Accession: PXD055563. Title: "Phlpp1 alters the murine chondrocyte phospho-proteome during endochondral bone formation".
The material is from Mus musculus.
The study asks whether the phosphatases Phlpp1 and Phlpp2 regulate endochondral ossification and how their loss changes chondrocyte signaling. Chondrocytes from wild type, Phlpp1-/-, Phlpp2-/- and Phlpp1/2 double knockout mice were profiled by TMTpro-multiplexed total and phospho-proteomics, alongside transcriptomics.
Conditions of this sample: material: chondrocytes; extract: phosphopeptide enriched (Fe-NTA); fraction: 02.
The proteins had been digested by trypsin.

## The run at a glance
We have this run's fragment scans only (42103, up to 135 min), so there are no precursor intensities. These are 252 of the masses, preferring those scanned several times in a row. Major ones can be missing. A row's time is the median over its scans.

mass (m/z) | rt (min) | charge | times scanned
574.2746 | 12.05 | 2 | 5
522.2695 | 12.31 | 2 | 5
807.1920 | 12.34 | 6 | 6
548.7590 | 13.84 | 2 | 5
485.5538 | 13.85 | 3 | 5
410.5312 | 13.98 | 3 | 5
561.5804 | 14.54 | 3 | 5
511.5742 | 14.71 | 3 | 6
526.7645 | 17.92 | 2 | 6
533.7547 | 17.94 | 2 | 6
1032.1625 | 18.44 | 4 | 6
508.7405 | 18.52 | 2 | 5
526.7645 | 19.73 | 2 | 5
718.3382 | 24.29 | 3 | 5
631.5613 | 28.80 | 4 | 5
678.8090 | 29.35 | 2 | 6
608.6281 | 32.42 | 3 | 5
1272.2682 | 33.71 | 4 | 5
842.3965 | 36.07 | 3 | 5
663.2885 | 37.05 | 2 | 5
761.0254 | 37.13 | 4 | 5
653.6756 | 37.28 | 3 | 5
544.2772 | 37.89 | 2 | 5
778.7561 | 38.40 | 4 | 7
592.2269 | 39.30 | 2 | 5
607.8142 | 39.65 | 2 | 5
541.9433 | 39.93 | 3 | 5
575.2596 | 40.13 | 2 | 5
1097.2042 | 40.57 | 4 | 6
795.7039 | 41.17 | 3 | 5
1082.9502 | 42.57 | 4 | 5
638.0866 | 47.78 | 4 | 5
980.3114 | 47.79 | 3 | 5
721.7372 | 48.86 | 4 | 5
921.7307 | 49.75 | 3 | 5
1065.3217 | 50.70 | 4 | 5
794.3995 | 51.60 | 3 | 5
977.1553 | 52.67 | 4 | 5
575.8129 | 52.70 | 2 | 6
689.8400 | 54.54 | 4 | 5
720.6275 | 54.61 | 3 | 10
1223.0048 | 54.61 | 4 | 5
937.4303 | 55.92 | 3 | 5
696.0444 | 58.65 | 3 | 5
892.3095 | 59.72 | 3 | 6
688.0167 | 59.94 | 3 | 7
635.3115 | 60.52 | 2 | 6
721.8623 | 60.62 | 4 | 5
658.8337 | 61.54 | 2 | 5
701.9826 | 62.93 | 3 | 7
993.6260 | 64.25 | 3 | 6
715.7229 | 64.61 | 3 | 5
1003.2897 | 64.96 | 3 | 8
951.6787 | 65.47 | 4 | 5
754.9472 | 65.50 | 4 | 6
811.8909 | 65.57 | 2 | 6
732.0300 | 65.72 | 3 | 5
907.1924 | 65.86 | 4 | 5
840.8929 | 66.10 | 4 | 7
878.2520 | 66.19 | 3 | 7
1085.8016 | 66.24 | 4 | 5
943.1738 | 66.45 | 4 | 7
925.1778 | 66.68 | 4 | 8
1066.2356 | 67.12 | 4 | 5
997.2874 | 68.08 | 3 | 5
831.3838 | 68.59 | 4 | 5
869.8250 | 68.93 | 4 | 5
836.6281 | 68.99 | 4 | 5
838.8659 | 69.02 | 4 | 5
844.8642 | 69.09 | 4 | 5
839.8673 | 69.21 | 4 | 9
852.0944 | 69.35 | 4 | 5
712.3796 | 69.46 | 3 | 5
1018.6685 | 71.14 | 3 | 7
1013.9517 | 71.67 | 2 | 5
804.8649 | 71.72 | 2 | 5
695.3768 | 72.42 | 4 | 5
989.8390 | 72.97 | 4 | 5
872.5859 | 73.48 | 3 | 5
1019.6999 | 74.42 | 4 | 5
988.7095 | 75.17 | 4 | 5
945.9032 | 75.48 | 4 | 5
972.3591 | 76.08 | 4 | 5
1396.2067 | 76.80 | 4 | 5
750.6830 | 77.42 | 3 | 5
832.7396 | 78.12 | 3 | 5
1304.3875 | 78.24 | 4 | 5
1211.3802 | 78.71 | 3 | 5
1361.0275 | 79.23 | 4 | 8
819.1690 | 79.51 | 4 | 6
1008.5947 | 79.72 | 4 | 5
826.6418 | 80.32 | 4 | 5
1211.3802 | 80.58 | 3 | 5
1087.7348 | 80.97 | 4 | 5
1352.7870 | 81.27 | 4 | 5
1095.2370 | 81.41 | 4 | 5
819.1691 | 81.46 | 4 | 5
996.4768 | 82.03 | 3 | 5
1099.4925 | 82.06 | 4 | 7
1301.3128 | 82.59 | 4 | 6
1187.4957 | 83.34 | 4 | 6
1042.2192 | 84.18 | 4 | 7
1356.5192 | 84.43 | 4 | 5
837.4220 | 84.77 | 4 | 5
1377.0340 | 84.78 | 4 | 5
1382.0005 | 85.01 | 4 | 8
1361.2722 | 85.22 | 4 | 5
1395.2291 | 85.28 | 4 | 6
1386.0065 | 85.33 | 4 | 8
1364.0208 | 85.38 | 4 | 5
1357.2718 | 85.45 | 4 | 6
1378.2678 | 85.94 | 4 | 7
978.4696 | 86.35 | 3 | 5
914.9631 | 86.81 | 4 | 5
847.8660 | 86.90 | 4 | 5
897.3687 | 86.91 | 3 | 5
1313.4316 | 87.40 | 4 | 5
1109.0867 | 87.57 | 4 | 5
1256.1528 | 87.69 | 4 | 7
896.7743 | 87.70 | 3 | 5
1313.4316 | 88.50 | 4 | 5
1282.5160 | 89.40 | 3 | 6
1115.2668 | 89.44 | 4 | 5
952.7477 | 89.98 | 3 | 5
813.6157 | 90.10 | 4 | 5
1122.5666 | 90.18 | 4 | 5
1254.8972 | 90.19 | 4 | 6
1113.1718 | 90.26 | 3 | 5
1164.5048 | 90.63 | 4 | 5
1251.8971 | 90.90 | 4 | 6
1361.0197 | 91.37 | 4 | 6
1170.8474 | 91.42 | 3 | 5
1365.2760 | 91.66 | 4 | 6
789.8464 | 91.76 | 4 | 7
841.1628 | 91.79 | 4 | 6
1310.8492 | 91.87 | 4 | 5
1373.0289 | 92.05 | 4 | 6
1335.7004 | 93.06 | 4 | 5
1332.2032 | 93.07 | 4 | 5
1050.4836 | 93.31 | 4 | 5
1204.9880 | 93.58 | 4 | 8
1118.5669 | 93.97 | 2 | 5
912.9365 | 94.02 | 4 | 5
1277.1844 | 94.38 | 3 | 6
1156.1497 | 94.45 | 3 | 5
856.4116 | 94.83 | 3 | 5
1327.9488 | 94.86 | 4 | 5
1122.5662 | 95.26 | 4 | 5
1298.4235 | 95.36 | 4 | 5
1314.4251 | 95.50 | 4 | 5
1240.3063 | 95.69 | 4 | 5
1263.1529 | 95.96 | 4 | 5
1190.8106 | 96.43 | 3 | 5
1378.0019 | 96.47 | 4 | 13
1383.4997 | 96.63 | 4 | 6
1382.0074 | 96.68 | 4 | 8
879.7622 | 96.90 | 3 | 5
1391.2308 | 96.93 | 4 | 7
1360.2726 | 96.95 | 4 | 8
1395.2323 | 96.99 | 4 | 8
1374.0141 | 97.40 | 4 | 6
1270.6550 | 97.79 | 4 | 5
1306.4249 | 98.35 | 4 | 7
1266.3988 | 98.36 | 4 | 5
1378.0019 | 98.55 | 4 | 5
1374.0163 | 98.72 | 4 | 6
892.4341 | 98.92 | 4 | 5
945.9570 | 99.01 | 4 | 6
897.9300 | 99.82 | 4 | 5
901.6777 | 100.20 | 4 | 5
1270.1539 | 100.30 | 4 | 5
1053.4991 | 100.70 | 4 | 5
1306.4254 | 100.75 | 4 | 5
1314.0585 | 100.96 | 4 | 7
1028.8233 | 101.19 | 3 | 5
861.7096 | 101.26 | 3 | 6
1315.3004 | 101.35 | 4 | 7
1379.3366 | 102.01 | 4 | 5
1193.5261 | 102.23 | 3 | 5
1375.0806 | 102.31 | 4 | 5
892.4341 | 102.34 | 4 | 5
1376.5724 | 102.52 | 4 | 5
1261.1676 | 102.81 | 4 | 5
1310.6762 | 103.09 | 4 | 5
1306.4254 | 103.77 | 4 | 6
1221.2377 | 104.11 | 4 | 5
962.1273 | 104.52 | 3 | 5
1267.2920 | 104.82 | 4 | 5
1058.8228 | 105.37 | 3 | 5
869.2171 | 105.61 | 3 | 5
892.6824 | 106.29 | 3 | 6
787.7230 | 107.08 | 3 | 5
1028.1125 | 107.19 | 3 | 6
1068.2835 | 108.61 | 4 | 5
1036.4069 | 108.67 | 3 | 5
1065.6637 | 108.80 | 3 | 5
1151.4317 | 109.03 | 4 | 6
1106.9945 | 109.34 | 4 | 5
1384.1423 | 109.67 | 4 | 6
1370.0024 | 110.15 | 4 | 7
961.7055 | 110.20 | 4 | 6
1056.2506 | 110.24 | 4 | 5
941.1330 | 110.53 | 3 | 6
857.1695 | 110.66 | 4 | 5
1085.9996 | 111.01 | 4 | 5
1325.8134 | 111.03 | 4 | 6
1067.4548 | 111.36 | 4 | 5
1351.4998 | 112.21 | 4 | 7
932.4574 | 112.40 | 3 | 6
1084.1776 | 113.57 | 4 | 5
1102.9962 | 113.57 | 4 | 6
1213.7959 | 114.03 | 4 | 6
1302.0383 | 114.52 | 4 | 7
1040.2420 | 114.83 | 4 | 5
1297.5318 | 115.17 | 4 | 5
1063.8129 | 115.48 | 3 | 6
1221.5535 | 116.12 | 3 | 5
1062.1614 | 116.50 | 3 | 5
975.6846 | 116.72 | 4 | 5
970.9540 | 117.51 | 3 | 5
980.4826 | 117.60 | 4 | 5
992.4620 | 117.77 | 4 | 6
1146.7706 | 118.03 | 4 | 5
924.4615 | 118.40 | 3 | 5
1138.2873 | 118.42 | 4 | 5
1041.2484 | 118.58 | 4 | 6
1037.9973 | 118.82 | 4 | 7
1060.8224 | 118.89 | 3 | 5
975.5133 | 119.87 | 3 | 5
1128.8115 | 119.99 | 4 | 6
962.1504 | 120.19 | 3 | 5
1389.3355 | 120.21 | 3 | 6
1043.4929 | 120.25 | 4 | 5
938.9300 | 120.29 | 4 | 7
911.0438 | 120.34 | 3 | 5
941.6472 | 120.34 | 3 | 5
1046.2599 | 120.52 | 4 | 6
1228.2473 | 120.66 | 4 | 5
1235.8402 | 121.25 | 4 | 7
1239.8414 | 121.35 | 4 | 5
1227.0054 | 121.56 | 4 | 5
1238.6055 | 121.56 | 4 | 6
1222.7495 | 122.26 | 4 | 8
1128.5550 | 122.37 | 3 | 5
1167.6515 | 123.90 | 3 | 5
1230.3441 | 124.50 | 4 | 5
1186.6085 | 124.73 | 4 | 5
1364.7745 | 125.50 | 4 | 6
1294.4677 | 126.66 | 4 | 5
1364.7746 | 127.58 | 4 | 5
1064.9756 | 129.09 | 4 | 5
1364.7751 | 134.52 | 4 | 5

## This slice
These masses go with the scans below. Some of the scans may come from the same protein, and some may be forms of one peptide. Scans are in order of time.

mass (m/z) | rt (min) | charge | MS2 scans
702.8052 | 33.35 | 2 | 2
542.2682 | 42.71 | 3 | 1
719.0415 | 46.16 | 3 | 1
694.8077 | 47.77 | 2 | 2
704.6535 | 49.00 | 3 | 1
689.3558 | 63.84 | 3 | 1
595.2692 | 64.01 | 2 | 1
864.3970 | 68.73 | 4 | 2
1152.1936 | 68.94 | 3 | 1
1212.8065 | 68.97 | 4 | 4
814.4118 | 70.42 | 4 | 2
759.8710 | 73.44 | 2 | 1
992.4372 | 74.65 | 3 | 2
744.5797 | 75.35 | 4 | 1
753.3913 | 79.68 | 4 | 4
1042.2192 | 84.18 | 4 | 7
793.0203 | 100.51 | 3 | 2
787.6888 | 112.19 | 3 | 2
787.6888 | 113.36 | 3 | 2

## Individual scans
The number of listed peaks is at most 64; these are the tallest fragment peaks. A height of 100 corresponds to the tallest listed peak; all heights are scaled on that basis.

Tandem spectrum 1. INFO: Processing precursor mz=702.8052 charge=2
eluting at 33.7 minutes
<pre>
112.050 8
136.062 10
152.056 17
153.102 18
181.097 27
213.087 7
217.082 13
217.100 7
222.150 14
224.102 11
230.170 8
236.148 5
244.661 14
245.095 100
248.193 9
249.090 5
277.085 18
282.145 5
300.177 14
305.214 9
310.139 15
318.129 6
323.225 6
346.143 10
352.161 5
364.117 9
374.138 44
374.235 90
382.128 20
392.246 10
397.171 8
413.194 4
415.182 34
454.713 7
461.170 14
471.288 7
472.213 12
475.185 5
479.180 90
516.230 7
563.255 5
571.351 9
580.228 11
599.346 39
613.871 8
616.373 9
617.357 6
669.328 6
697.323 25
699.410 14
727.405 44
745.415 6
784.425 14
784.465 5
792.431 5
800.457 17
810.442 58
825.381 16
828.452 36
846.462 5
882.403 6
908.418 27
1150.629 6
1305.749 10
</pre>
Best candidate: [+304.2071]-S[+79.9663]PQQTPM[+15.9949]ES (prob. 0.99)
Source protein: Periodic tryptophan protein 1 homolog (Pwp1, Q99LL5)
Fragment assignments: 217.08 -> y2-H2O | 305.21 -> whole tag | 318.13 -> y3-CH4SO | 346.14 -> int TPM[+15.9949] | 364.12 -> y3-H2O | 374.14 -> int PM[+15.9949]E | 382.13 -> y3 | 415.18 -> y4-CH4SO | 461.17 -> y4-H2O | 471.29 -> b2-H3PO4 | 472.21 -> b1 | 475.19 -> int TPM[+15.9949]E | 479.18 -> y4 | 516.23 -> y5-CH4SO | 580.23 -> y5 | 599.35 -> b3-H3PO4 | 669.33 -> a3 | 697.32 -> b3 | 727.41 -> b4-H3PO4 | 825.38 -> b4 | 828.45 -> b5-H3PO4 | 908.42 -> b5-H2O

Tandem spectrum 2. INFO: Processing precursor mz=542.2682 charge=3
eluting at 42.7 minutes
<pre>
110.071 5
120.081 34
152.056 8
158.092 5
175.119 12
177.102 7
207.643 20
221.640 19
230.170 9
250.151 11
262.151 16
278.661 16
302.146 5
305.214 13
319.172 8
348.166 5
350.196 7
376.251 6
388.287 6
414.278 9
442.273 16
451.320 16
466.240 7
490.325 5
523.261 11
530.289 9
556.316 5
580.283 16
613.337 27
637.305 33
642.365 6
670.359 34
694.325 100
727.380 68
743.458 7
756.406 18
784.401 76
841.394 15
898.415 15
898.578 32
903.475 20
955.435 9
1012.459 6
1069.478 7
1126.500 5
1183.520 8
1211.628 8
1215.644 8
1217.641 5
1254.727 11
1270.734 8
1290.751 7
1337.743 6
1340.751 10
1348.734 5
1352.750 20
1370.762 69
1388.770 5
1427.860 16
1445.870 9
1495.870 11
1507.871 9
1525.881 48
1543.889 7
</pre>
Best candidate: [+304.2071]-HGGGGGGFGGGGFGSR (prob. 0.99)
Source protein: Keratin, type II cytoskeletal 2 epidermal (KRT2, P35908, Homo sapiens) (or a close relative), a common contaminant
Fragment assignments: 110.07 -> imm. H | 120.08 -> imm. F | 158.09 -> y1-NH3 | 175.12 -> y1 | 221.64 -> b1++ | 250.15 -> b2++ | 262.15 -> y2 | 278.66 -> b3++ | 302.15 -> y3-NH3 | 305.21 -> whole tag | 319.17 -> y3 | 414.28 -> a1 | 442.27 -> b1 | 466.24 -> y4 | 523.26 -> y5 | 556.32 -> b3 | 580.28 -> y6 | 613.34 -> b4 | 637.31 -> y7 | 642.37 -> a5 | 670.36 -> b5 | 694.33 -> y8 | 727.38 -> b6 | 756.41 -> a7 | 784.40 -> b7 | 841.39 -> y9 | 898.42 -> y10 | 955.44 -> y11 | 1012.46 -> y12 | 1069.48 -> y13 | 1126.50 -> y14 | 1183.52 -> y15

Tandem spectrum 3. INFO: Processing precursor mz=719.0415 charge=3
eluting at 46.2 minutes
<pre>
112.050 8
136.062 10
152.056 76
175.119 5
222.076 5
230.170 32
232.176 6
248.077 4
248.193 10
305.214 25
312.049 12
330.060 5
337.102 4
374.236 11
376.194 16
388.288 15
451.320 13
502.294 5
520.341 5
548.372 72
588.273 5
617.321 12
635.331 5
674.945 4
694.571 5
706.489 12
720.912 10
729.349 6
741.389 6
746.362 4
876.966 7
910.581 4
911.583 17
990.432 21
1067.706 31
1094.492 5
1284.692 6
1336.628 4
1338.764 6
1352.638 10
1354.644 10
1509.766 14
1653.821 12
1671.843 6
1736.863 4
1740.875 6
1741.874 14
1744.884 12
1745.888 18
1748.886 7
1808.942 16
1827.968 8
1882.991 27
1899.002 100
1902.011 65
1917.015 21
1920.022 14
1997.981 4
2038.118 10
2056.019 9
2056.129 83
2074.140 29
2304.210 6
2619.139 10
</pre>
Best candidate: [+304.2071]-S[+79.9663]QDEEDSK[+304.2071]PK[+304.2071] (prob. 0.99)
Source protein: Calnexin (Canx, P35564)
Fragment assignments: 305.21 -> whole tag | 451.32 -> y1 | 502.29 -> b2-H3PO4 | 548.37 -> y2 | 617.32 -> b3-H3PO4 | 720.91 -> y7++ | 746.36 -> b4-H3PO4 | 990.43 -> b6-H3PO4 | 1067.71 -> y4 | 1509.77 -> b8-H3PO4

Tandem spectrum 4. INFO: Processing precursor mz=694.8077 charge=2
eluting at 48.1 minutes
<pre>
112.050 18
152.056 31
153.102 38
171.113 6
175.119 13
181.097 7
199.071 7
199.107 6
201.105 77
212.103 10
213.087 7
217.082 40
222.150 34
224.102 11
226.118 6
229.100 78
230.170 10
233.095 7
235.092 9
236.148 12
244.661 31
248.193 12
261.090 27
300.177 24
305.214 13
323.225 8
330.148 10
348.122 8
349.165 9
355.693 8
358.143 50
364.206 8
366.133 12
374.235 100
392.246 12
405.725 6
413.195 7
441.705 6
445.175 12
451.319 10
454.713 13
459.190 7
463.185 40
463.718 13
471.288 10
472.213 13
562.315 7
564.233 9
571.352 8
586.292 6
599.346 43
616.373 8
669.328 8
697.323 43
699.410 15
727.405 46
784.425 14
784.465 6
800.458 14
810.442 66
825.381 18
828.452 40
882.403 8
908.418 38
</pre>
Compared with scan 1, the neutral mass is about 16.00 Da lighter. Shared peaks include that scan's b1, b3 and b4. Shifted by that mass: that scan's y3 to 366.13, y4 to 463.19, y5 to 564.23.
Best candidate: [+304.2071]-S[+79.9663]PQQTPMES (prob. 0.99)
Source protein: Periodic tryptophan protein 1 homolog (Pwp1, Q99LL5)
Fragment assignments: 217.08 -> y2-H2O | 235.09 -> y2 | 305.21 -> whole tag | 330.15 -> int TPM | 348.12 -> y3-H2O | 358.14 -> int PME | 366.13 -> y3 | 445.18 -> y4-H2O | 459.19 -> int TPME | 463.19 -> y4 | 471.29 -> b2-H3PO4 | 472.21 -> b1 | 564.23 -> y5 | 599.35 -> b3-H3PO4 | 669.33 -> a3 | 697.32 -> b3 | 727.41 -> b4-H3PO4 | 825.38 -> b4 | 828.45 -> b5-H3PO4 | 908.42 -> b5-H2O

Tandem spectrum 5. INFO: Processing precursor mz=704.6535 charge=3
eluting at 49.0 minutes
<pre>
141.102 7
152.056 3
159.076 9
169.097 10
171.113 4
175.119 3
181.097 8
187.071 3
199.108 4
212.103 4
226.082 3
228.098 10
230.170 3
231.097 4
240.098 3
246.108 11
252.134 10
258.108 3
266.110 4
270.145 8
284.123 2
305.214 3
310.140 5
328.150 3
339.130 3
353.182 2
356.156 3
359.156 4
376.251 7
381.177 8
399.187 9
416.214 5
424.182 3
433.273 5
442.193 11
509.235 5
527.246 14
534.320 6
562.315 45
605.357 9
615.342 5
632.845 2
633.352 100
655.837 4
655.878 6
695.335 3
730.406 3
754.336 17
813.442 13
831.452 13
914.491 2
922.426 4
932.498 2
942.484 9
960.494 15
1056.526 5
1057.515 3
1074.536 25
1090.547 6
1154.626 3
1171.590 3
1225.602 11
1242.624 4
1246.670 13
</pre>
Best candidate: [+304.2071]-AGEAPTENPAPATEQSS[+79.9663]A (prob. 0.55) or [+304.2071]-AGEAPTENPAPATEQS[+79.9663]SA (prob. 0.35) or [+304.2071]-AGEAPTENPAPAT[+79.9663]EQSSA (prob. 0.10)
These differ only in where the modification sits.
Source protein: Y-box-binding protein 3 (Ybx3, Q9JKB3)
Fragment assignments (best match): 141.10 -> int AP-CO | 159.08 -> y2-H3PO4 | 169.10 -> int AP | 171.11 -> int PT-CO | 181.10 -> int PT-H2O | 187.07 -> int GE | 199.11 -> int PT | 212.10 -> int NP | 231.10 -> int TE | 240.10 -> int EQ-H2O | 246.11 -> y3-H3PO4 | 252.13 -> int APT-H2O | 258.11 -> int EQ | 270.15 -> int APT | 305.21 -> whole tag | 310.14 -> int PTE-H2O | 328.15 -> int PTE | 359.16 -> int TEQ | 376.25 -> b1 | 399.19 -> int EAPT | 433.27 -> b2 | 442.19 -> int PTEN | 527.25 -> int PATEQ | 534.32 -> a3 | 562.32 -> b3 | 605.36 -> a4 | 615.34 -> b4-H2O | 633.35 -> b4 | 730.41 -> b5 | 813.44 -> b6-H2O | 831.45 -> b6 | 932.50 -> a7 | 942.48 -> b7-H2O | 960.49 -> b7 | 1056.53 -> b8-H2O | 1057.52 -> b8-NH3 | 1074.54 -> b8 | 1171.59 -> b9 | 1225.60 -> b10-NH3 | 1242.62 -> b10

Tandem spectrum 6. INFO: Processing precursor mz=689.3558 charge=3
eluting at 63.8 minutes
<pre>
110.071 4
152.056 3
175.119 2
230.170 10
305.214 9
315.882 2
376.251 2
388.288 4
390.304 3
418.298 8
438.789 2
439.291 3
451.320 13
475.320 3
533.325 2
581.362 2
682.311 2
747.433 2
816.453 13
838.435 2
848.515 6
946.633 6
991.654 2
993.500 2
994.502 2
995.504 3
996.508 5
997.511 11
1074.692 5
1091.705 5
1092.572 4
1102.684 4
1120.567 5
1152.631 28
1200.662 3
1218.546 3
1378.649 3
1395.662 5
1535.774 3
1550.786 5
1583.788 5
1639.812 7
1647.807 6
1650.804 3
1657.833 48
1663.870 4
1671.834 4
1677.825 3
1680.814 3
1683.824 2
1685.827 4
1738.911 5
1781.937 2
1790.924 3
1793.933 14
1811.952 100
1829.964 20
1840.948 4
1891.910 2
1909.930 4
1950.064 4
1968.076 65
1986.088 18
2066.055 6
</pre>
Best candidate: no reliable match

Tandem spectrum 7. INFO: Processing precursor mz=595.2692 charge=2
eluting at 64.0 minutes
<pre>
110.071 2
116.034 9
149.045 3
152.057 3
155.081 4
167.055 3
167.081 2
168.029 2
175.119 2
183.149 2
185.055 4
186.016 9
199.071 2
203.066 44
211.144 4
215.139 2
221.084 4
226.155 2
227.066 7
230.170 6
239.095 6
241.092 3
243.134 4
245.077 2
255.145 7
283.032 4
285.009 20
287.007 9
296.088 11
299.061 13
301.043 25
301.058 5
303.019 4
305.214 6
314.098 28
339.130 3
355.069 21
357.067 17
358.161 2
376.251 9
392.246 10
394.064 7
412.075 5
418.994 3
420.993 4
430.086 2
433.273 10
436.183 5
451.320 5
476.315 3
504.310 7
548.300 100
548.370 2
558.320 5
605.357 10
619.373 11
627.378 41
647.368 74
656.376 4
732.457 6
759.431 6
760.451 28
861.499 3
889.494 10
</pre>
Best candidate: [+304.2071]-AGDVLEDS[+79.9663] (prob. 0.99)
Source protein: Hepatoma-derived growth factor (Hdgf, P51859)
Fragment assignments: 186.02 -> y1 | 203.07 -> y2-H3PO4 | 215.14 -> int LE-CO | 227.07 -> int ED-H2O | 243.13 -> int LE | 245.08 -> int ED | 283.03 -> y2-H2O | 301.04 -> y2 | 305.21 -> whole tag | 358.16 -> int LED | 376.25 -> b1 | 412.08 -> y3-H2O | 430.09 -> y3 | 433.27 -> b2 | 548.30 -> b3 | 619.37 -> a4 | 647.37 -> b4 | 732.46 -> a5 | 760.45 -> b5 | 861.50 -> a6 | 889.49 -> b6

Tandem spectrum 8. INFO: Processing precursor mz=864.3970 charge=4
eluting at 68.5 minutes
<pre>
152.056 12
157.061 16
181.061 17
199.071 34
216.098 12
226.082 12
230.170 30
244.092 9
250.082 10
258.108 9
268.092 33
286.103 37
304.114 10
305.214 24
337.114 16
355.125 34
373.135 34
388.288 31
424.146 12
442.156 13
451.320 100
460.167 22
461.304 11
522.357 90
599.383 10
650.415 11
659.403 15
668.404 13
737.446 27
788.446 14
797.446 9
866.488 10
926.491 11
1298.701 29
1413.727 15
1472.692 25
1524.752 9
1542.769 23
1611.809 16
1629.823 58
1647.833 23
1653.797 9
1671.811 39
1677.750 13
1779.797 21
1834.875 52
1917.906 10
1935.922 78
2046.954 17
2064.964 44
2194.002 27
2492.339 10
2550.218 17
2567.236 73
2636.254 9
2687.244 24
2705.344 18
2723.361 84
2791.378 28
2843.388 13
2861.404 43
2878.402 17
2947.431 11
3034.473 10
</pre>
Best candidate: [+42.0106]-SSSSSSS[+79.9663]PK[+304.2071]EETYEEDREFESQAK[+304.2071] (prob. 0.45) or [+42.0106]-SSSS[+79.9663]SSSPK[+304.2071]EETYEEDREFESQAK[+304.2071] (prob. 0.15) or [+42.0106]-S[+79.9663]SSSSSSPK[+304.2071]EETYEEDREFESQAK[+304.2071] (prob. 0.10) or [+42.0106]-SS[+79.9663]SSSSSPK[+304.2071]EETYEEDREFESQAK[+304.2071] (prob. 0.05) or anything else (prob. 0.25)
These differ only in where the modification sits.
Source protein: RRM domain-containing protein (Hnrnpll, Q3UXJ3), if the peptide is right
Fragment assignments (best match): 199.07 -> b2-H2O | 216.10 -> int SQ | 286.10 -> b3-H2O | 304.11 -> b3 | 305.21 -> whole tag | 373.14 -> b4-H2O | 451.32 -> y1 | 460.17 -> b5-H2O | 522.36 -> y2 | 650.42 -> y3 | 659.40 -> int PK[+304.2071]E | 737.45 -> y4 | 788.45 -> int PK[+304.2071]EE | 866.49 -> y5 | 1298.70 -> y8 | 1413.73 -> y9 | 1524.75 -> y10-H2O | 1542.77 -> y10 | 1653.80 -> y11-H2O | 1671.81 -> y11 | 1834.88 -> y12 | 1917.91 -> y13-H2O | 1935.92 -> y13 | 2046.95 -> y14-H2O | 2064.96 -> y14 | 2194.00 -> y15 | 2705.34 -> y17-H2O | 2723.36 -> y17

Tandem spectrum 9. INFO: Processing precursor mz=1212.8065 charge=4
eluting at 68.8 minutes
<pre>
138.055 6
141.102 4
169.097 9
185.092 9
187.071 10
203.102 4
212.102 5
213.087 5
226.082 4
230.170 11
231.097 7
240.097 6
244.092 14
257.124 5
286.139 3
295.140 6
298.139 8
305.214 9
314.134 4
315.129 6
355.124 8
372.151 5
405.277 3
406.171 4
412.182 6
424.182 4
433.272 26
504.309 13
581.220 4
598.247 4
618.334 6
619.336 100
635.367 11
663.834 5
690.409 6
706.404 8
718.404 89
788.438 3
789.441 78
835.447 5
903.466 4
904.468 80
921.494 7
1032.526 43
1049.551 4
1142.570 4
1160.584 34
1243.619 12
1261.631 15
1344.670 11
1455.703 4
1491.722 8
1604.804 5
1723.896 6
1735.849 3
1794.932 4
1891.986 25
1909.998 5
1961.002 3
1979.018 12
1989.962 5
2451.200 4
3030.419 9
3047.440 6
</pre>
Best candidate: [+304.2071]-QADVADQQTTELPAENGETENQS[+79.9663]PASEEEK[+304.2071]EAK[+304.2071]S[+79.9663]D (prob. 0.80) or [+304.2071]-QADVADQQTTELPAENGET[+79.9663]ENQSPASEEEK[+304.2071]EAK[+304.2071]S[+79.9663]D (prob. 0.05) or anything else (prob. 0.15)
These differ only in where the modification sits.
Source protein: Non-histone chromosomal protein HMG-14 (Hmgn1, P18608)
Fragment assignments (best match): 141.10 -> int PA-CO | 169.10 -> int PA | 185.09 -> int TT-H2O | 187.07 -> int AD | 203.10 -> int TT | 213.09 -> int TE-H2O | 231.10 -> int TE | 244.09 -> int DQ | 257.12 -> int QQ | 286.14 -> int ADV | 298.14 -> int PAE | 305.21 -> whole tag | 315.13 -> int ADQ | 372.15 -> int DQQ | 405.28 -> a1 | 412.18 -> int PAEN | 433.27 -> b1 | 504.31 -> b2 | 598.25 -> int PAENGE | 619.34 -> b3 | 635.37 -> y3-H3PO4 | 690.41 -> a4 | 706.40 -> y4-H3PO4 | 718.40 -> b4 | 789.44 -> b5 | 835.45 -> y5-H3PO4 | 904.47 -> b6 | 1032.53 -> b7 | 1142.57 -> b8-H2O | 1160.58 -> b8 | 1243.62 -> b9-H2O | 1261.63 -> b9 | 1344.67 -> b10-H2O | 1491.72 -> b11 | 1604.80 -> b12 | 1910.00 -> y12-H3PO4 | 1989.96 -> y12-H2O

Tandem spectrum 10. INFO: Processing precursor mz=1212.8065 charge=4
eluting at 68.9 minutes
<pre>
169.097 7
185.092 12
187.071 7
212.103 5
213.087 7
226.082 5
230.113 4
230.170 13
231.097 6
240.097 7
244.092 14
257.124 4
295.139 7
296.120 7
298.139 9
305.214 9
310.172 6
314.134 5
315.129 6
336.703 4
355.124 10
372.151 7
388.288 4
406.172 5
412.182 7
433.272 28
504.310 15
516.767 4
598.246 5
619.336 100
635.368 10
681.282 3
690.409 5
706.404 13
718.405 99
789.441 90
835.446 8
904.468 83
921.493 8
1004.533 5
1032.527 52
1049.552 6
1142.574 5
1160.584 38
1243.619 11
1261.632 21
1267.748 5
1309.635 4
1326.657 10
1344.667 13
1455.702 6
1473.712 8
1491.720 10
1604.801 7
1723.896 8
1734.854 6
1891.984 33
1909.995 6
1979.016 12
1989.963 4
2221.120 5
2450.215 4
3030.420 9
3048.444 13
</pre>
Best candidate: [+304.2071]-QADVADQQTTELPAENGETENQS[+79.9663]PASEEEK[+304.2071]EAK[+304.2071]S[+79.9663]D (prob. 0.80) or [+304.2071]-QADVADQQTTELPAENGET[+79.9663]ENQSPASEEEK[+304.2071]EAK[+304.2071]S[+79.9663]D (prob. 0.05) or [+304.2071]-QADVADQQTTELPAENGETENQSPAS[+79.9663]EEEK[+304.2071]EAK[+304.2071]S[+79.9663]D (prob. 0.05)
These differ only in where the modification sits.
Source protein: Non-histone chromosomal protein HMG-14 (Hmgn1, P18608)
Fragment assignments (best match): 169.10 -> int PA | 187.07 -> int AD | 212.10 -> int QT-H2O | 213.09 -> int TE-H2O | 230.11 -> int QT | 231.10 -> int TE | 244.09 -> int DQ | 257.12 -> int QQ | 298.14 -> int PAE | 305.21 -> whole tag | 315.13 -> int ADQ | 372.15 -> int DQQ | 412.18 -> int PAEN | 433.27 -> b1 | 504.31 -> b2 | 598.25 -> int PAENGE | 619.34 -> b3 | 635.37 -> y3-H3PO4 | 690.41 -> a4 | 706.40 -> y4-H3PO4 | 718.41 -> b4 | 789.44 -> b5 | 835.45 -> y5-H3PO4 | 904.47 -> b6 | 1004.53 -> a7 | 1032.53 -> b7 | 1142.57 -> b8-H2O | 1160.58 -> b8 | 1243.62 -> b9-H2O | 1261.63 -> b9 | 1267.75 -> y6-H3PO4 | 1344.67 -> b10-H2O | 1473.71 -> b11-H2O | 1491.72 -> b11 | 1604.80 -> b12 | 1734.85 -> y9-H2O | 1910.00 -> y12-H3PO4 | 1989.96 -> y12-H2O

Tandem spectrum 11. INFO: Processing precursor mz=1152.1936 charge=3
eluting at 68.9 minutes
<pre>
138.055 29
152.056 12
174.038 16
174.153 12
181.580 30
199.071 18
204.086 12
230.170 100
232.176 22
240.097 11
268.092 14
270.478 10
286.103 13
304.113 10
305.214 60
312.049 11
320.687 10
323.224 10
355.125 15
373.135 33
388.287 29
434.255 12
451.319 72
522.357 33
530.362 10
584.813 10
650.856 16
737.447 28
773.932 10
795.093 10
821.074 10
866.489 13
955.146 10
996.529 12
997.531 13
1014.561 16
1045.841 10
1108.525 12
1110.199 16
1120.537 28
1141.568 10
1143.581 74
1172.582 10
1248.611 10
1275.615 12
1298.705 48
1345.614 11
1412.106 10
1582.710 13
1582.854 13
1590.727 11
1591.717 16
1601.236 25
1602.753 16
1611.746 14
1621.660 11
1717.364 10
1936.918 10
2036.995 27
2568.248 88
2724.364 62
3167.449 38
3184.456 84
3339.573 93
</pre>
Best candidate: [+42.0106]-SSSSSSS[+79.9663]PK[+304.2071]EETYEEDREFESQAK[+304.2071] (prob. 0.55) or [+42.0106]-SSSS[+79.9663]SSSPK[+304.2071]EETYEEDREFESQAK[+304.2071] (prob. 0.10) or [+42.0106]-SSSSSS[+79.9663]SPK[+304.2071]EETYEEDREFESQAK[+304.2071] (prob. 0.05) or [+42.0106]-SSSSSSSPK[+304.2071]EETY[+79.9663]EEDREFESQAK[+304.2071] (prob. 0.05) or anything else (prob. 0.25)
These differ only in where the modification sits.
Source protein: RRM domain-containing protein (Hnrnpll, Q3UXJ3), if the peptide is right
Fragment assignments (best match): 199.07 -> b2-H2O | 286.10 -> b3-H2O | 304.11 -> b3 | 305.21 -> whole tag | 373.14 -> b4-H2O | 451.32 -> y1 | 522.36 -> y2 | 737.45 -> y4 | 866.49 -> y5 | 996.53 -> y6-NH3 | 997.53 -> y6-NH3 13C | 1298.71 -> y8

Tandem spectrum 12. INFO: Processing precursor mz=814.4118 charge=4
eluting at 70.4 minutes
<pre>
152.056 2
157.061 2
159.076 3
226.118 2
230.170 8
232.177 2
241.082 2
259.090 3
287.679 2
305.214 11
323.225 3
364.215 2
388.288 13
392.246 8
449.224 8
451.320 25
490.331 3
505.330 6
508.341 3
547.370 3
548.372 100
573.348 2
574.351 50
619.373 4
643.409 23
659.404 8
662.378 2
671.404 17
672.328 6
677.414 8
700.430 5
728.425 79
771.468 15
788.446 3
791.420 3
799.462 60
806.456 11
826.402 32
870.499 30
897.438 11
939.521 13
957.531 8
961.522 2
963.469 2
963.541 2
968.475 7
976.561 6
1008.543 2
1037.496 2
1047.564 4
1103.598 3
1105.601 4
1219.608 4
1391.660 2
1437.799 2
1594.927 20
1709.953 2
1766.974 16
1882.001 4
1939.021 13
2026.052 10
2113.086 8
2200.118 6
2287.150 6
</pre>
Best candidate: [+304.2071]-SLS[+79.9663]PGAASSSSGDGDGK[+304.2071]EGLEEPK[+304.2071] (prob. 0.99)
Source protein: Zinc finger protein AEBP2 (Aebp2, Q9Z248)
Fragment assignments: 159.08 -> int AS | 226.12 -> int PGA | 241.08 -> int EE-H2O | 259.09 -> int EE | 305.21 -> whole tag | 392.25 -> b1 | 451.32 -> y1 | 490.33 -> int GK[+304.2071] | 505.33 -> b2 | 548.37 -> y2 | 574.35 -> b3-H3PO4 | 619.37 -> int GK[+304.2071]E | 659.40 -> y3-H2O | 662.38 -> int GDGK[+304.2071] | 671.40 -> b4-H3PO4 | 672.33 -> b3 | 677.41 -> y3 | 728.43 -> b5-H3PO4 | 788.45 -> y4-H2O | 799.46 -> b6-H3PO4 | 806.46 -> y4 | 826.40 -> b5 | 870.50 -> b7-H3PO4 | 897.44 -> b6 | 957.53 -> b8-H3PO4 | 968.48 -> b7 | 976.56 -> y6 | 1037.50 -> b8-H2O | 1105.60 -> y7 | 1594.93 -> y9 | 1709.95 -> y10 | 1766.97 -> y11 | 1882.00 -> y12 | 1939.02 -> y13 | 2026.05 -> y14 | 2113.09 -> y15 | 2200.12 -> y16 | 2287.15 -> y17

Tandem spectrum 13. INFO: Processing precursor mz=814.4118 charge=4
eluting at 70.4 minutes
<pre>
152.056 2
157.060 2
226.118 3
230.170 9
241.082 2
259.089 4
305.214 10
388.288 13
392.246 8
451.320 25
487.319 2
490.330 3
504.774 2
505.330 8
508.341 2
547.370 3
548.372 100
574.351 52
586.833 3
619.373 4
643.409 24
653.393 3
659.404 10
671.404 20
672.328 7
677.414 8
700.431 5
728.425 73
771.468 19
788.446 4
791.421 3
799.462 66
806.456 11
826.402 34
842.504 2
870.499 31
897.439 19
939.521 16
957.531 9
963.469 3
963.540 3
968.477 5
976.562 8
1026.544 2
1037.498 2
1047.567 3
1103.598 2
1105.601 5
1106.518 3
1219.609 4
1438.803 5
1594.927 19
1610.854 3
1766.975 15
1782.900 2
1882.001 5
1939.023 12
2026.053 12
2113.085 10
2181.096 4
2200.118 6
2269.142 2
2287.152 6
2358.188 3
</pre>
Same precursor as scan 12 and at about the same time. Recurring here: scan 12's y9, y11, y12, y13, y14, y15, y16 and y17.
Best candidate: [+304.2071]-SLS[+79.9663]PGAASSSSGDGDGK[+304.2071]EGLEEPK[+304.2071] (prob. 0.99)
Source protein: Zinc finger protein AEBP2 (Aebp2, Q9Z248)
Fragment assignments: 226.12 -> int PGA | 305.21 -> whole tag | 392.25 -> b1 | 451.32 -> y1 | 487.32 -> b2-H2O | 490.33 -> int GK[+304.2071] | 505.33 -> b2 | 548.37 -> y2 | 574.35 -> b3-H3PO4 | 619.37 -> int GK[+304.2071]E | 659.40 -> y3-H2O | 671.40 -> b4-H3PO4 | 672.33 -> b3 | 677.41 -> y3 | 728.43 -> b5-H3PO4 | 788.45 -> y4-H2O | 799.46 -> b6-H3PO4 | 806.46 -> y4 | 826.40 -> b5 | 870.50 -> b7-H3PO4 | 897.44 -> b6 | 957.53 -> b8-H3PO4 | 968.48 -> b7 | 976.56 -> y6 | 1037.50 -> b8-H2O | 1105.60 -> y7 | 1594.93 -> y9 | 1766.98 -> y11 | 1882.00 -> y12 | 1939.02 -> y13 | 2026.05 -> y14 | 2113.09 -> y15 | 2181.10 -> b18-H3PO4 | 2200.12 -> y16 | 2269.14 -> y17-H2O | 2287.15 -> y17 | 2358.19 -> y18

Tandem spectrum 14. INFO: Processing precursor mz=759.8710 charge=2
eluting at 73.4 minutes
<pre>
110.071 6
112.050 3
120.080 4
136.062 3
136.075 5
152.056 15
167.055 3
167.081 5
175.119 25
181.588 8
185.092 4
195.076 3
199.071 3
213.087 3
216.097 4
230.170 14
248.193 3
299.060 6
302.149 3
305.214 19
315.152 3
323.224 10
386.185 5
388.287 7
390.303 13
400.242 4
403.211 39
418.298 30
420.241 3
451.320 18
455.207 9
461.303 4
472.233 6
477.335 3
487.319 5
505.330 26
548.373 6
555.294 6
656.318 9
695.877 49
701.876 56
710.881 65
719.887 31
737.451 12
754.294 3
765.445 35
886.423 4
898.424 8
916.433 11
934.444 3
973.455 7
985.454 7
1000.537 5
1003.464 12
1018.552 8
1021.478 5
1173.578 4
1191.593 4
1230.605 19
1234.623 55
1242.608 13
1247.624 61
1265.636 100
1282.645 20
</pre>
Best candidate: [+304.2071]-LSPYPSS[+79.9663]PMR (prob. 0.95)
Source protein: WD repeat-containing protein 47 (Wdr47, Q8CGF6)
Fragment assignments: 136.08 -> imm. Y | 175.12 -> y1 | 305.21 -> whole tag | 386.19 -> y3-NH3 | 390.30 -> a1 | 403.21 -> y3 | 418.30 -> b1 | 472.23 -> y4-H3PO4 | 477.34 -> a2 | 487.32 -> b2-H2O | 505.33 -> b2 | 656.32 -> y6-H3PO4 | 710.88 -> p-H3PO4++ | 737.45 -> a4 | 754.29 -> y6 | 765.45 -> b4 | 916.43 -> y8-H3PO4 | 1003.46 -> y9-H3PO4 | 1018.55 -> b7-H3PO4

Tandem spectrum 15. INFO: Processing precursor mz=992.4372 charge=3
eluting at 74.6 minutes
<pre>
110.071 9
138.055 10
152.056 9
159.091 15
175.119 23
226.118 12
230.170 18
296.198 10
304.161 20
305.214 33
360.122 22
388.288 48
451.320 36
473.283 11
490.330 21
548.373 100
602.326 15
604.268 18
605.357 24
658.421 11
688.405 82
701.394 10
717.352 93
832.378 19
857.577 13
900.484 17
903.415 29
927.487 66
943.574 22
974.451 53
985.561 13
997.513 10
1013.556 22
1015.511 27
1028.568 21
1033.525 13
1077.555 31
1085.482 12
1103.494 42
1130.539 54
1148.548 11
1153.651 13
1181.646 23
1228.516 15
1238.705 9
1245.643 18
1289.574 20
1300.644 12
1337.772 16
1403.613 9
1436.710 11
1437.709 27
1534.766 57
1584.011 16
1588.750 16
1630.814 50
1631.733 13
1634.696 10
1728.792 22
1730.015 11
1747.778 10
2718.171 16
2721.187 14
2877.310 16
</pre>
Best candidate: [+304.2071]-RSAS[+79.9663]PDDDLGSSNWEAADLGNEER (prob. 0.90) or [+304.2071]-RS[+79.9663]ASPDDDLGSSNWEAADLGNEER (prob. 0.05)
These differ only in where the modification sits.
Source protein: Small acidic protein (Smap, Q9R0P4)
Fragment assignments (best match): 159.09 -> imm. W | 175.12 -> y1 | 304.16 -> y2 | 305.21 -> whole tag | 604.27 -> y5 | 688.41 -> b4-H3PO4 | 717.35 -> y6 | 832.38 -> y7 | 900.48 -> b6-H3PO4 | 903.42 -> y8 | 974.45 -> y9 | 1015.51 -> b7-H3PO4 | 1085.48 -> y10-H2O | 1103.49 -> y10 | 1130.54 -> b8-H3PO4 | 1228.52 -> b8 | 1289.57 -> y11 | 1300.64 -> b10-H3PO4 | 1403.61 -> y12 | 1588.75 -> b13-H3PO4 | 1634.70 -> y15 | 1747.78 -> y16

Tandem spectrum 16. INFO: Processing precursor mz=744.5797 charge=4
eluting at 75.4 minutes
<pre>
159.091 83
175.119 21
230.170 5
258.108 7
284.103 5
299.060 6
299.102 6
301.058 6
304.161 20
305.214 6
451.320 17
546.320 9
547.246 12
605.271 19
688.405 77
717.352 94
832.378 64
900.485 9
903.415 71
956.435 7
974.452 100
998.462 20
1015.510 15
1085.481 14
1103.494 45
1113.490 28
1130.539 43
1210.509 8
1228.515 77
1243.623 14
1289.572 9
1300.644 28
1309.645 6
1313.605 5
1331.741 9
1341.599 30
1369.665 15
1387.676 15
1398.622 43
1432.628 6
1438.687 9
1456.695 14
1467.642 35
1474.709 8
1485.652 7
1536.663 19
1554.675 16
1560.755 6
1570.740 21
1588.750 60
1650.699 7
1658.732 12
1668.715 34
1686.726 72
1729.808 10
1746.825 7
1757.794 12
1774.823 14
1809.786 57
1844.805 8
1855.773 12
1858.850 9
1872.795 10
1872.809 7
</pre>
The same neutral mass as scan 15, in a different charge state. The peaks in common include that scan's y1, y2, y6, y7, y8, y9, y10 and y11.
Best candidate: [+304.2071]-RSAS[+79.9663]PDDDLGSSNWEAADLGNEER (prob. 0.90) or [+304.2071]-RS[+79.9663]ASPDDDLGSSNWEAADLGNEER (prob. 0.05)
These differ only in where the modification sits.
Source protein: Small acidic protein (Smap, Q9R0P4)
Fragment assignments (best match): 159.09 -> imm. W | 175.12 -> y1 | 258.11 -> int AAD | 304.16 -> y2 | 305.21 -> whole tag | 547.25 -> y4 | 688.41 -> b4-H3PO4 | 717.35 -> y6 | 832.38 -> y7 | 900.49 -> b6-H3PO4 | 903.42 -> y8 | 956.44 -> y9-H2O | 974.45 -> y9 | 998.46 -> b6 | 1015.51 -> b7-H3PO4 | 1085.48 -> y10-H2O | 1103.49 -> y10 | 1113.49 -> b7 | 1130.54 -> b8-H3PO4 | 1210.51 -> b8-H2O | 1228.52 -> b8 | 1243.62 -> b9-H3PO4 | 1289.57 -> y11 | 1300.64 -> b10-H3PO4 | 1313.61 -> a9 | 1341.60 -> b9 | 1387.68 -> b11-H3PO4 | 1398.62 -> b10 | 1467.64 -> b11-H2O | 1474.71 -> b12-H3PO4 | 1485.65 -> b11 | 1554.68 -> b12-H2O | 1588.75 -> b13-H3PO4 | 1658.73 -> a13 | 1668.72 -> b13-H2O | 1686.73 -> b13 | 1774.82 -> b14-H3PO4 | 1844.81 -> y17-H2O | 1855.77 -> b14-NH3 | 1872.81 -> b14

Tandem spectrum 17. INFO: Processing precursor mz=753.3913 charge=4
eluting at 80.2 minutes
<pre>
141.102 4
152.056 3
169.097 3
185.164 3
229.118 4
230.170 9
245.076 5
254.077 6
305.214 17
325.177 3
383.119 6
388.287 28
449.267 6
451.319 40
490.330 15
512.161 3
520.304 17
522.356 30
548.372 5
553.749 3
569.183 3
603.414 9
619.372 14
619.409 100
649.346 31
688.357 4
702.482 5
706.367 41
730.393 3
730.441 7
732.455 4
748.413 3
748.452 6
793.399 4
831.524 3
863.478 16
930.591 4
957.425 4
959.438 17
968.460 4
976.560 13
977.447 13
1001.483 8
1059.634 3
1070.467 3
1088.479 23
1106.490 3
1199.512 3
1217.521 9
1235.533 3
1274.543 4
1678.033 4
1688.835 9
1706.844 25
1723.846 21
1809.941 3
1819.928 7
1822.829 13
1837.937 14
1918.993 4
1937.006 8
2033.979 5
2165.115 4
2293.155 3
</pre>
Best candidate: [+304.2071]-GSAEGSS[+79.9663]DEEGK[+304.2071]LVIDEPAK[+304.2071] (prob. 0.98)
Source protein: Hepatoma-derived growth factor (Hdgf, P51859)
Fragment assignments: 141.10 -> int PA-CO | 169.10 -> int PA | 229.12 -> int ID | 245.08 -> int DE | 305.21 -> whole tag | 449.27 -> b2 | 451.32 -> y1 | 490.33 -> int GK[+304.2071] | 520.30 -> b3 | 522.36 -> y2 | 603.41 -> int GK[+304.2071]L | 619.37 -> int EGK[+304.2071] | 619.41 -> y3 | 649.35 -> b4 | 688.36 -> b5-H2O | 702.48 -> int GK[+304.2071]LV | 706.37 -> b5 | 730.44 -> y4-H2O | 732.46 -> int EGK[+304.2071]L | 748.41 -> int EEGK[+304.2071] | 748.45 -> y4 | 793.40 -> b6 | 863.48 -> y5 | 968.46 -> b13++ | 976.56 -> y6 | 977.45 -> b8-H3PO4 | 1106.49 -> b9-H3PO4 | 1235.53 -> b10-H3PO4 | 1678.03 -> y10 | 1822.83 -> b12 | 1837.94 -> b13-H3PO4 | 1937.01 -> b14-H3PO4 | 2165.12 -> b16-H3PO4

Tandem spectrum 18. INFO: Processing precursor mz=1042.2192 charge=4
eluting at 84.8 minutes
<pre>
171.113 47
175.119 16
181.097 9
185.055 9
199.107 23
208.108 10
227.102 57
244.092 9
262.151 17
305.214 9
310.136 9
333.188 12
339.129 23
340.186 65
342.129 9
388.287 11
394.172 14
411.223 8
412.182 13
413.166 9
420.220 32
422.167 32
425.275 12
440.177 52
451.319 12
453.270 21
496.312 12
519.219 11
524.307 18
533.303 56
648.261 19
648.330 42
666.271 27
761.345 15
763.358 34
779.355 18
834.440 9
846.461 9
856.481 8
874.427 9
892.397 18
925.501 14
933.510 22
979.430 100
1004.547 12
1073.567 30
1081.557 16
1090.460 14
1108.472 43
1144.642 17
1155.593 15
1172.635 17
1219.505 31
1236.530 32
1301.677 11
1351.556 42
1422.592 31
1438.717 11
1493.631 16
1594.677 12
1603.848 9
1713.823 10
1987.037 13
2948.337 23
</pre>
Best candidate: none found

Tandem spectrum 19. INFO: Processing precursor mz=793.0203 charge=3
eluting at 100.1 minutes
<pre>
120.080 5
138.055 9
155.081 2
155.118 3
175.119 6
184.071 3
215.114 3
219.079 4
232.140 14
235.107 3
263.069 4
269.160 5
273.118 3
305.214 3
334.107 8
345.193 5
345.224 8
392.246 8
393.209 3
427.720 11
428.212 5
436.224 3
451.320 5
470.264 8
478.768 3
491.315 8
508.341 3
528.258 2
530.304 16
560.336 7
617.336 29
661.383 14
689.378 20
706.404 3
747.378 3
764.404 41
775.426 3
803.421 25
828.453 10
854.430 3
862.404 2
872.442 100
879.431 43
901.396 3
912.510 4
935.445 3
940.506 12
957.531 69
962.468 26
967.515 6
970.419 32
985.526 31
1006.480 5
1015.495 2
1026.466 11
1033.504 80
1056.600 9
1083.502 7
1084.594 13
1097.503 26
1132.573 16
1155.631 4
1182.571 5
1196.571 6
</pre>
Best candidate: [+304.2071]-SVS[+79.9663]ENS[+79.9663]LVAM[+15.9949]DFSGQIGR (prob. 0.99)
Source protein: Growth factor receptor-bound protein 10 (Grb10, Q60760)
Fragment assignments: 120.08 -> imm. F | 175.12 -> y1 | 215.11 -> y2-NH3 | 232.14 -> y2 | 273.12 -> int SGQ | 305.21 -> whole tag | 334.11 -> int AM[+15.9949]D | 345.22 -> y3 | 392.25 -> b1 | 491.32 -> b2 | 530.30 -> y5 | 560.34 -> b3-H3PO4 | 617.34 -> y6 | 689.38 -> b4-H3PO4 | 747.38 -> y7-NH3 | 764.40 -> y7 | 803.42 -> b5-H3PO4 | 862.40 -> y8-NH3 | 879.43 -> y8 | 901.40 -> b5 | 962.47 -> y9-CH4SO | 970.42 -> b6-H3PO4 | 1026.47 -> y9 | 1033.50 -> y10-CH4SO | 1083.50 -> b7-H3PO4 | 1097.50 -> y10 | 1132.57 -> y11-CH4SO | 1182.57 -> b8-H3PO4 | 1196.57 -> y11

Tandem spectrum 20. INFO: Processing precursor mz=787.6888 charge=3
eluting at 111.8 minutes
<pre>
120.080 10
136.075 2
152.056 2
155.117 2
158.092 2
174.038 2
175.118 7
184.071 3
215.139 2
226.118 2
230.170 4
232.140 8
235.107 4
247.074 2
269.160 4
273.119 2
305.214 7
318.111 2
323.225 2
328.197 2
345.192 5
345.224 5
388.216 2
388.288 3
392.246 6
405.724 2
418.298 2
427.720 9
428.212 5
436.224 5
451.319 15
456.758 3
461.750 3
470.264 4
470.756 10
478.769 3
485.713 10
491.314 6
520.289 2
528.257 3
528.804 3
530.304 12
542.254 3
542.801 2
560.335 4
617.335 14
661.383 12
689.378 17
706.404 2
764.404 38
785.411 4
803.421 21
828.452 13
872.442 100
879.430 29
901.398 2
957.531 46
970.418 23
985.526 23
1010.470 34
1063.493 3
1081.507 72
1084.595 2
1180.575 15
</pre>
Relative to scan 19, this peptide measures about 15.99 Da lighter. Recurring here: scan 19's b5, y1, y2, y3, y5, y6, y7 and y8. Moved by the same mass: that scan's y9 to 1010.47, y10 to 1081.51, y11 to 1180.58.
Best candidate: [+304.2071]-SVS[+79.9663]ENS[+79.9663]LVAMDFSGQIGR (prob. 0.99)
Source protein: Growth factor receptor-bound protein 10 (Grb10, Q60760)
Fragment assignments: 120.08 -> imm. F | 158.09 -> y1-NH3 | 175.12 -> y1 | 232.14 -> y2 | 235.11 -> int FS | 247.07 -> int MD | 273.12 -> int SGQ | 305.21 -> whole tag | 318.11 -> int AMD | 328.20 -> y3-NH3 | 345.22 -> y3 | 392.25 -> b1 | 491.31 -> b2 | 530.30 -> y5 | 560.34 -> b3-H3PO4 | 617.34 -> y6 | 689.38 -> b4-H3PO4 | 764.40 -> y7 | 803.42 -> b5-H3PO4 | 879.43 -> y8 | 901.40 -> b5 | 970.42 -> b6-H3PO4 | 1010.47 -> y9 | 1063.49 -> y10-H2O | 1081.51 -> y10 | 1180.58 -> y11

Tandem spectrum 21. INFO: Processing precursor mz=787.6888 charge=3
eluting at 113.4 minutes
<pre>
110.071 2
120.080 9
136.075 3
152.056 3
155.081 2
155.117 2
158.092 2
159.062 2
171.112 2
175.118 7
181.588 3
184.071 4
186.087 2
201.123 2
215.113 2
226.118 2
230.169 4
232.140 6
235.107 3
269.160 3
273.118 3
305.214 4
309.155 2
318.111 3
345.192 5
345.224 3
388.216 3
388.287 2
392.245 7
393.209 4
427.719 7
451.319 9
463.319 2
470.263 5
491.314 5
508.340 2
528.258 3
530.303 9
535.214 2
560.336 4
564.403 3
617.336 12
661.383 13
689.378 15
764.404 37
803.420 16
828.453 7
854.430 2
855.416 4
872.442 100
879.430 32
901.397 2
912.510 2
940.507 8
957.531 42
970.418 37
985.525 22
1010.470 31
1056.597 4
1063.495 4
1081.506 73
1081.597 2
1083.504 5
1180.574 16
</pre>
Same precursor as scan 20, but 2 min later. The peaks in common include scan 20's y3, y5, y6, y7, y8, y9, y10 and y11.
Best candidate: [+304.2071]-SVS[+79.9663]ENS[+79.9663]LVAMDFSGQIGR (prob. 0.99)
Source protein: Growth factor receptor-bound protein 10 (Grb10, Q60760)
Fragment assignments: 120.08 -> imm. F | 158.09 -> y1-NH3 | 171.11 -> int VA | 175.12 -> y1 | 186.09 -> int GQ | 215.11 -> y2-NH3 | 232.14 -> y2 | 235.11 -> int FS | 273.12 -> int SGQ | 305.21 -> whole tag | 318.11 -> int AMD | 345.22 -> y3 | 392.25 -> b1 | 463.32 -> a2 | 491.31 -> b2 | 530.30 -> y5 | 560.34 -> b3-H3PO4 | 617.34 -> y6 | 689.38 -> b4-H3PO4 | 764.40 -> y7 | 803.42 -> b5-H3PO4 | 879.43 -> y8 | 901.40 -> b5 | 970.42 -> b6-H3PO4 | 1010.47 -> y9 | 1063.50 -> y10-H2O | 1081.51 -> y10 | 1083.50 -> b7-H3PO4 | 1180.57 -> y11

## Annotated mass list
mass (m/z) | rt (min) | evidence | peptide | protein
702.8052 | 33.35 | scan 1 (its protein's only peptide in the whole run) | [+304.2071]-S[+79.9663]PQQTPM[+15.9949]ES | Pwp1 (rests on one peptide)
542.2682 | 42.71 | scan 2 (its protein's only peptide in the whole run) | [+304.2071]-HGGGGGGFGGGGFGSR | KRT2 of Homo sapiens (or a close relative), a contaminant (rests on one peptide)
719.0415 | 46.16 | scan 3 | [+304.2071]-S[+79.9663]QDEEDSK[+304.2071]PK[+304.2071] | Canx
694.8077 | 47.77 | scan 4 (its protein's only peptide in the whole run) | [+304.2071]-S[+79.9663]PQQTPMES | Pwp1 (rests on one peptide)
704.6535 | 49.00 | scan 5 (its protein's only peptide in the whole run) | [+304.2071]-AGEAPTENPAPATEQSS[+79.9663]A (site uncertain) | Ybx3 (rests on one peptide)
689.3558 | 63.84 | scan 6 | not assigned | -
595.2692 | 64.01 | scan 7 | [+304.2071]-AGDVLEDS[+79.9663] | Hdgf
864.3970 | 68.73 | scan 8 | [+42.0106]-SSSSSSS[+79.9663]PK[+304.2071]EETYEEDREFESQAK[+304.2071] (only a guess) | Hnrnpll, if the peptide is right
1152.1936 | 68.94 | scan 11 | [+42.0106]-SSSSSSS[+79.9663]PK[+304.2071]EETYEEDREFESQAK[+304.2071] (uncertain) | Hnrnpll, if the peptide is right
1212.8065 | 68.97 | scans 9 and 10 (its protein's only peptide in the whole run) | [+304.2071]-QADVADQQTTELPAENGETENQS[+79.9663]PASEEEK[+304.2071]EAK[+304.2071]S[+79.9663]D (site uncertain) | Hmgn1 (rests on one peptide)
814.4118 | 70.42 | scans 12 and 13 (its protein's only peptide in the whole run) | [+304.2071]-SLS[+79.9663]PGAASSSSGDGDGK[+304.2071]EGLEEPK[+304.2071] | Aebp2 (rests on one peptide)
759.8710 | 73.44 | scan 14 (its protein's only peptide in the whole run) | [+304.2071]-LSPYPSS[+79.9663]PMR | Wdr47 (rests on one peptide)
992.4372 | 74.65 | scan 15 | [+304.2071]-RSAS[+79.9663]PDDDLGSSNWEAADLGNEER (site uncertain) | Smap
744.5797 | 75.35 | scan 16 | [+304.2071]-RSAS[+79.9663]PDDDLGSSNWEAADLGNEER (site uncertain) | Smap
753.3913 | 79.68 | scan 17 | [+304.2071]-GSAEGSS[+79.9663]DEEGK[+304.2071]LVIDEPAK[+304.2071] | Hdgf
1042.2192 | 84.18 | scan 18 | not assigned | -
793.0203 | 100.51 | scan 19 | [+304.2071]-SVS[+79.9663]ENS[+79.9663]LVAM[+15.9949]DFSGQIGR | Grb10
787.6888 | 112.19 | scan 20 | [+304.2071]-SVS[+79.9663]ENS[+79.9663]LVAMDFSGQIGR | Grb10
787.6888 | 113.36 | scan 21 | [+304.2071]-SVS[+79.9663]ENS[+79.9663]LVAMDFSGQIGR | Grb10

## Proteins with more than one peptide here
- Scans 7 and 17: 2 peptides of Hepatoma-derived growth factor (Hdgf, P51859). These scans cover residues 127-146 and 158-165 of its 237 residues.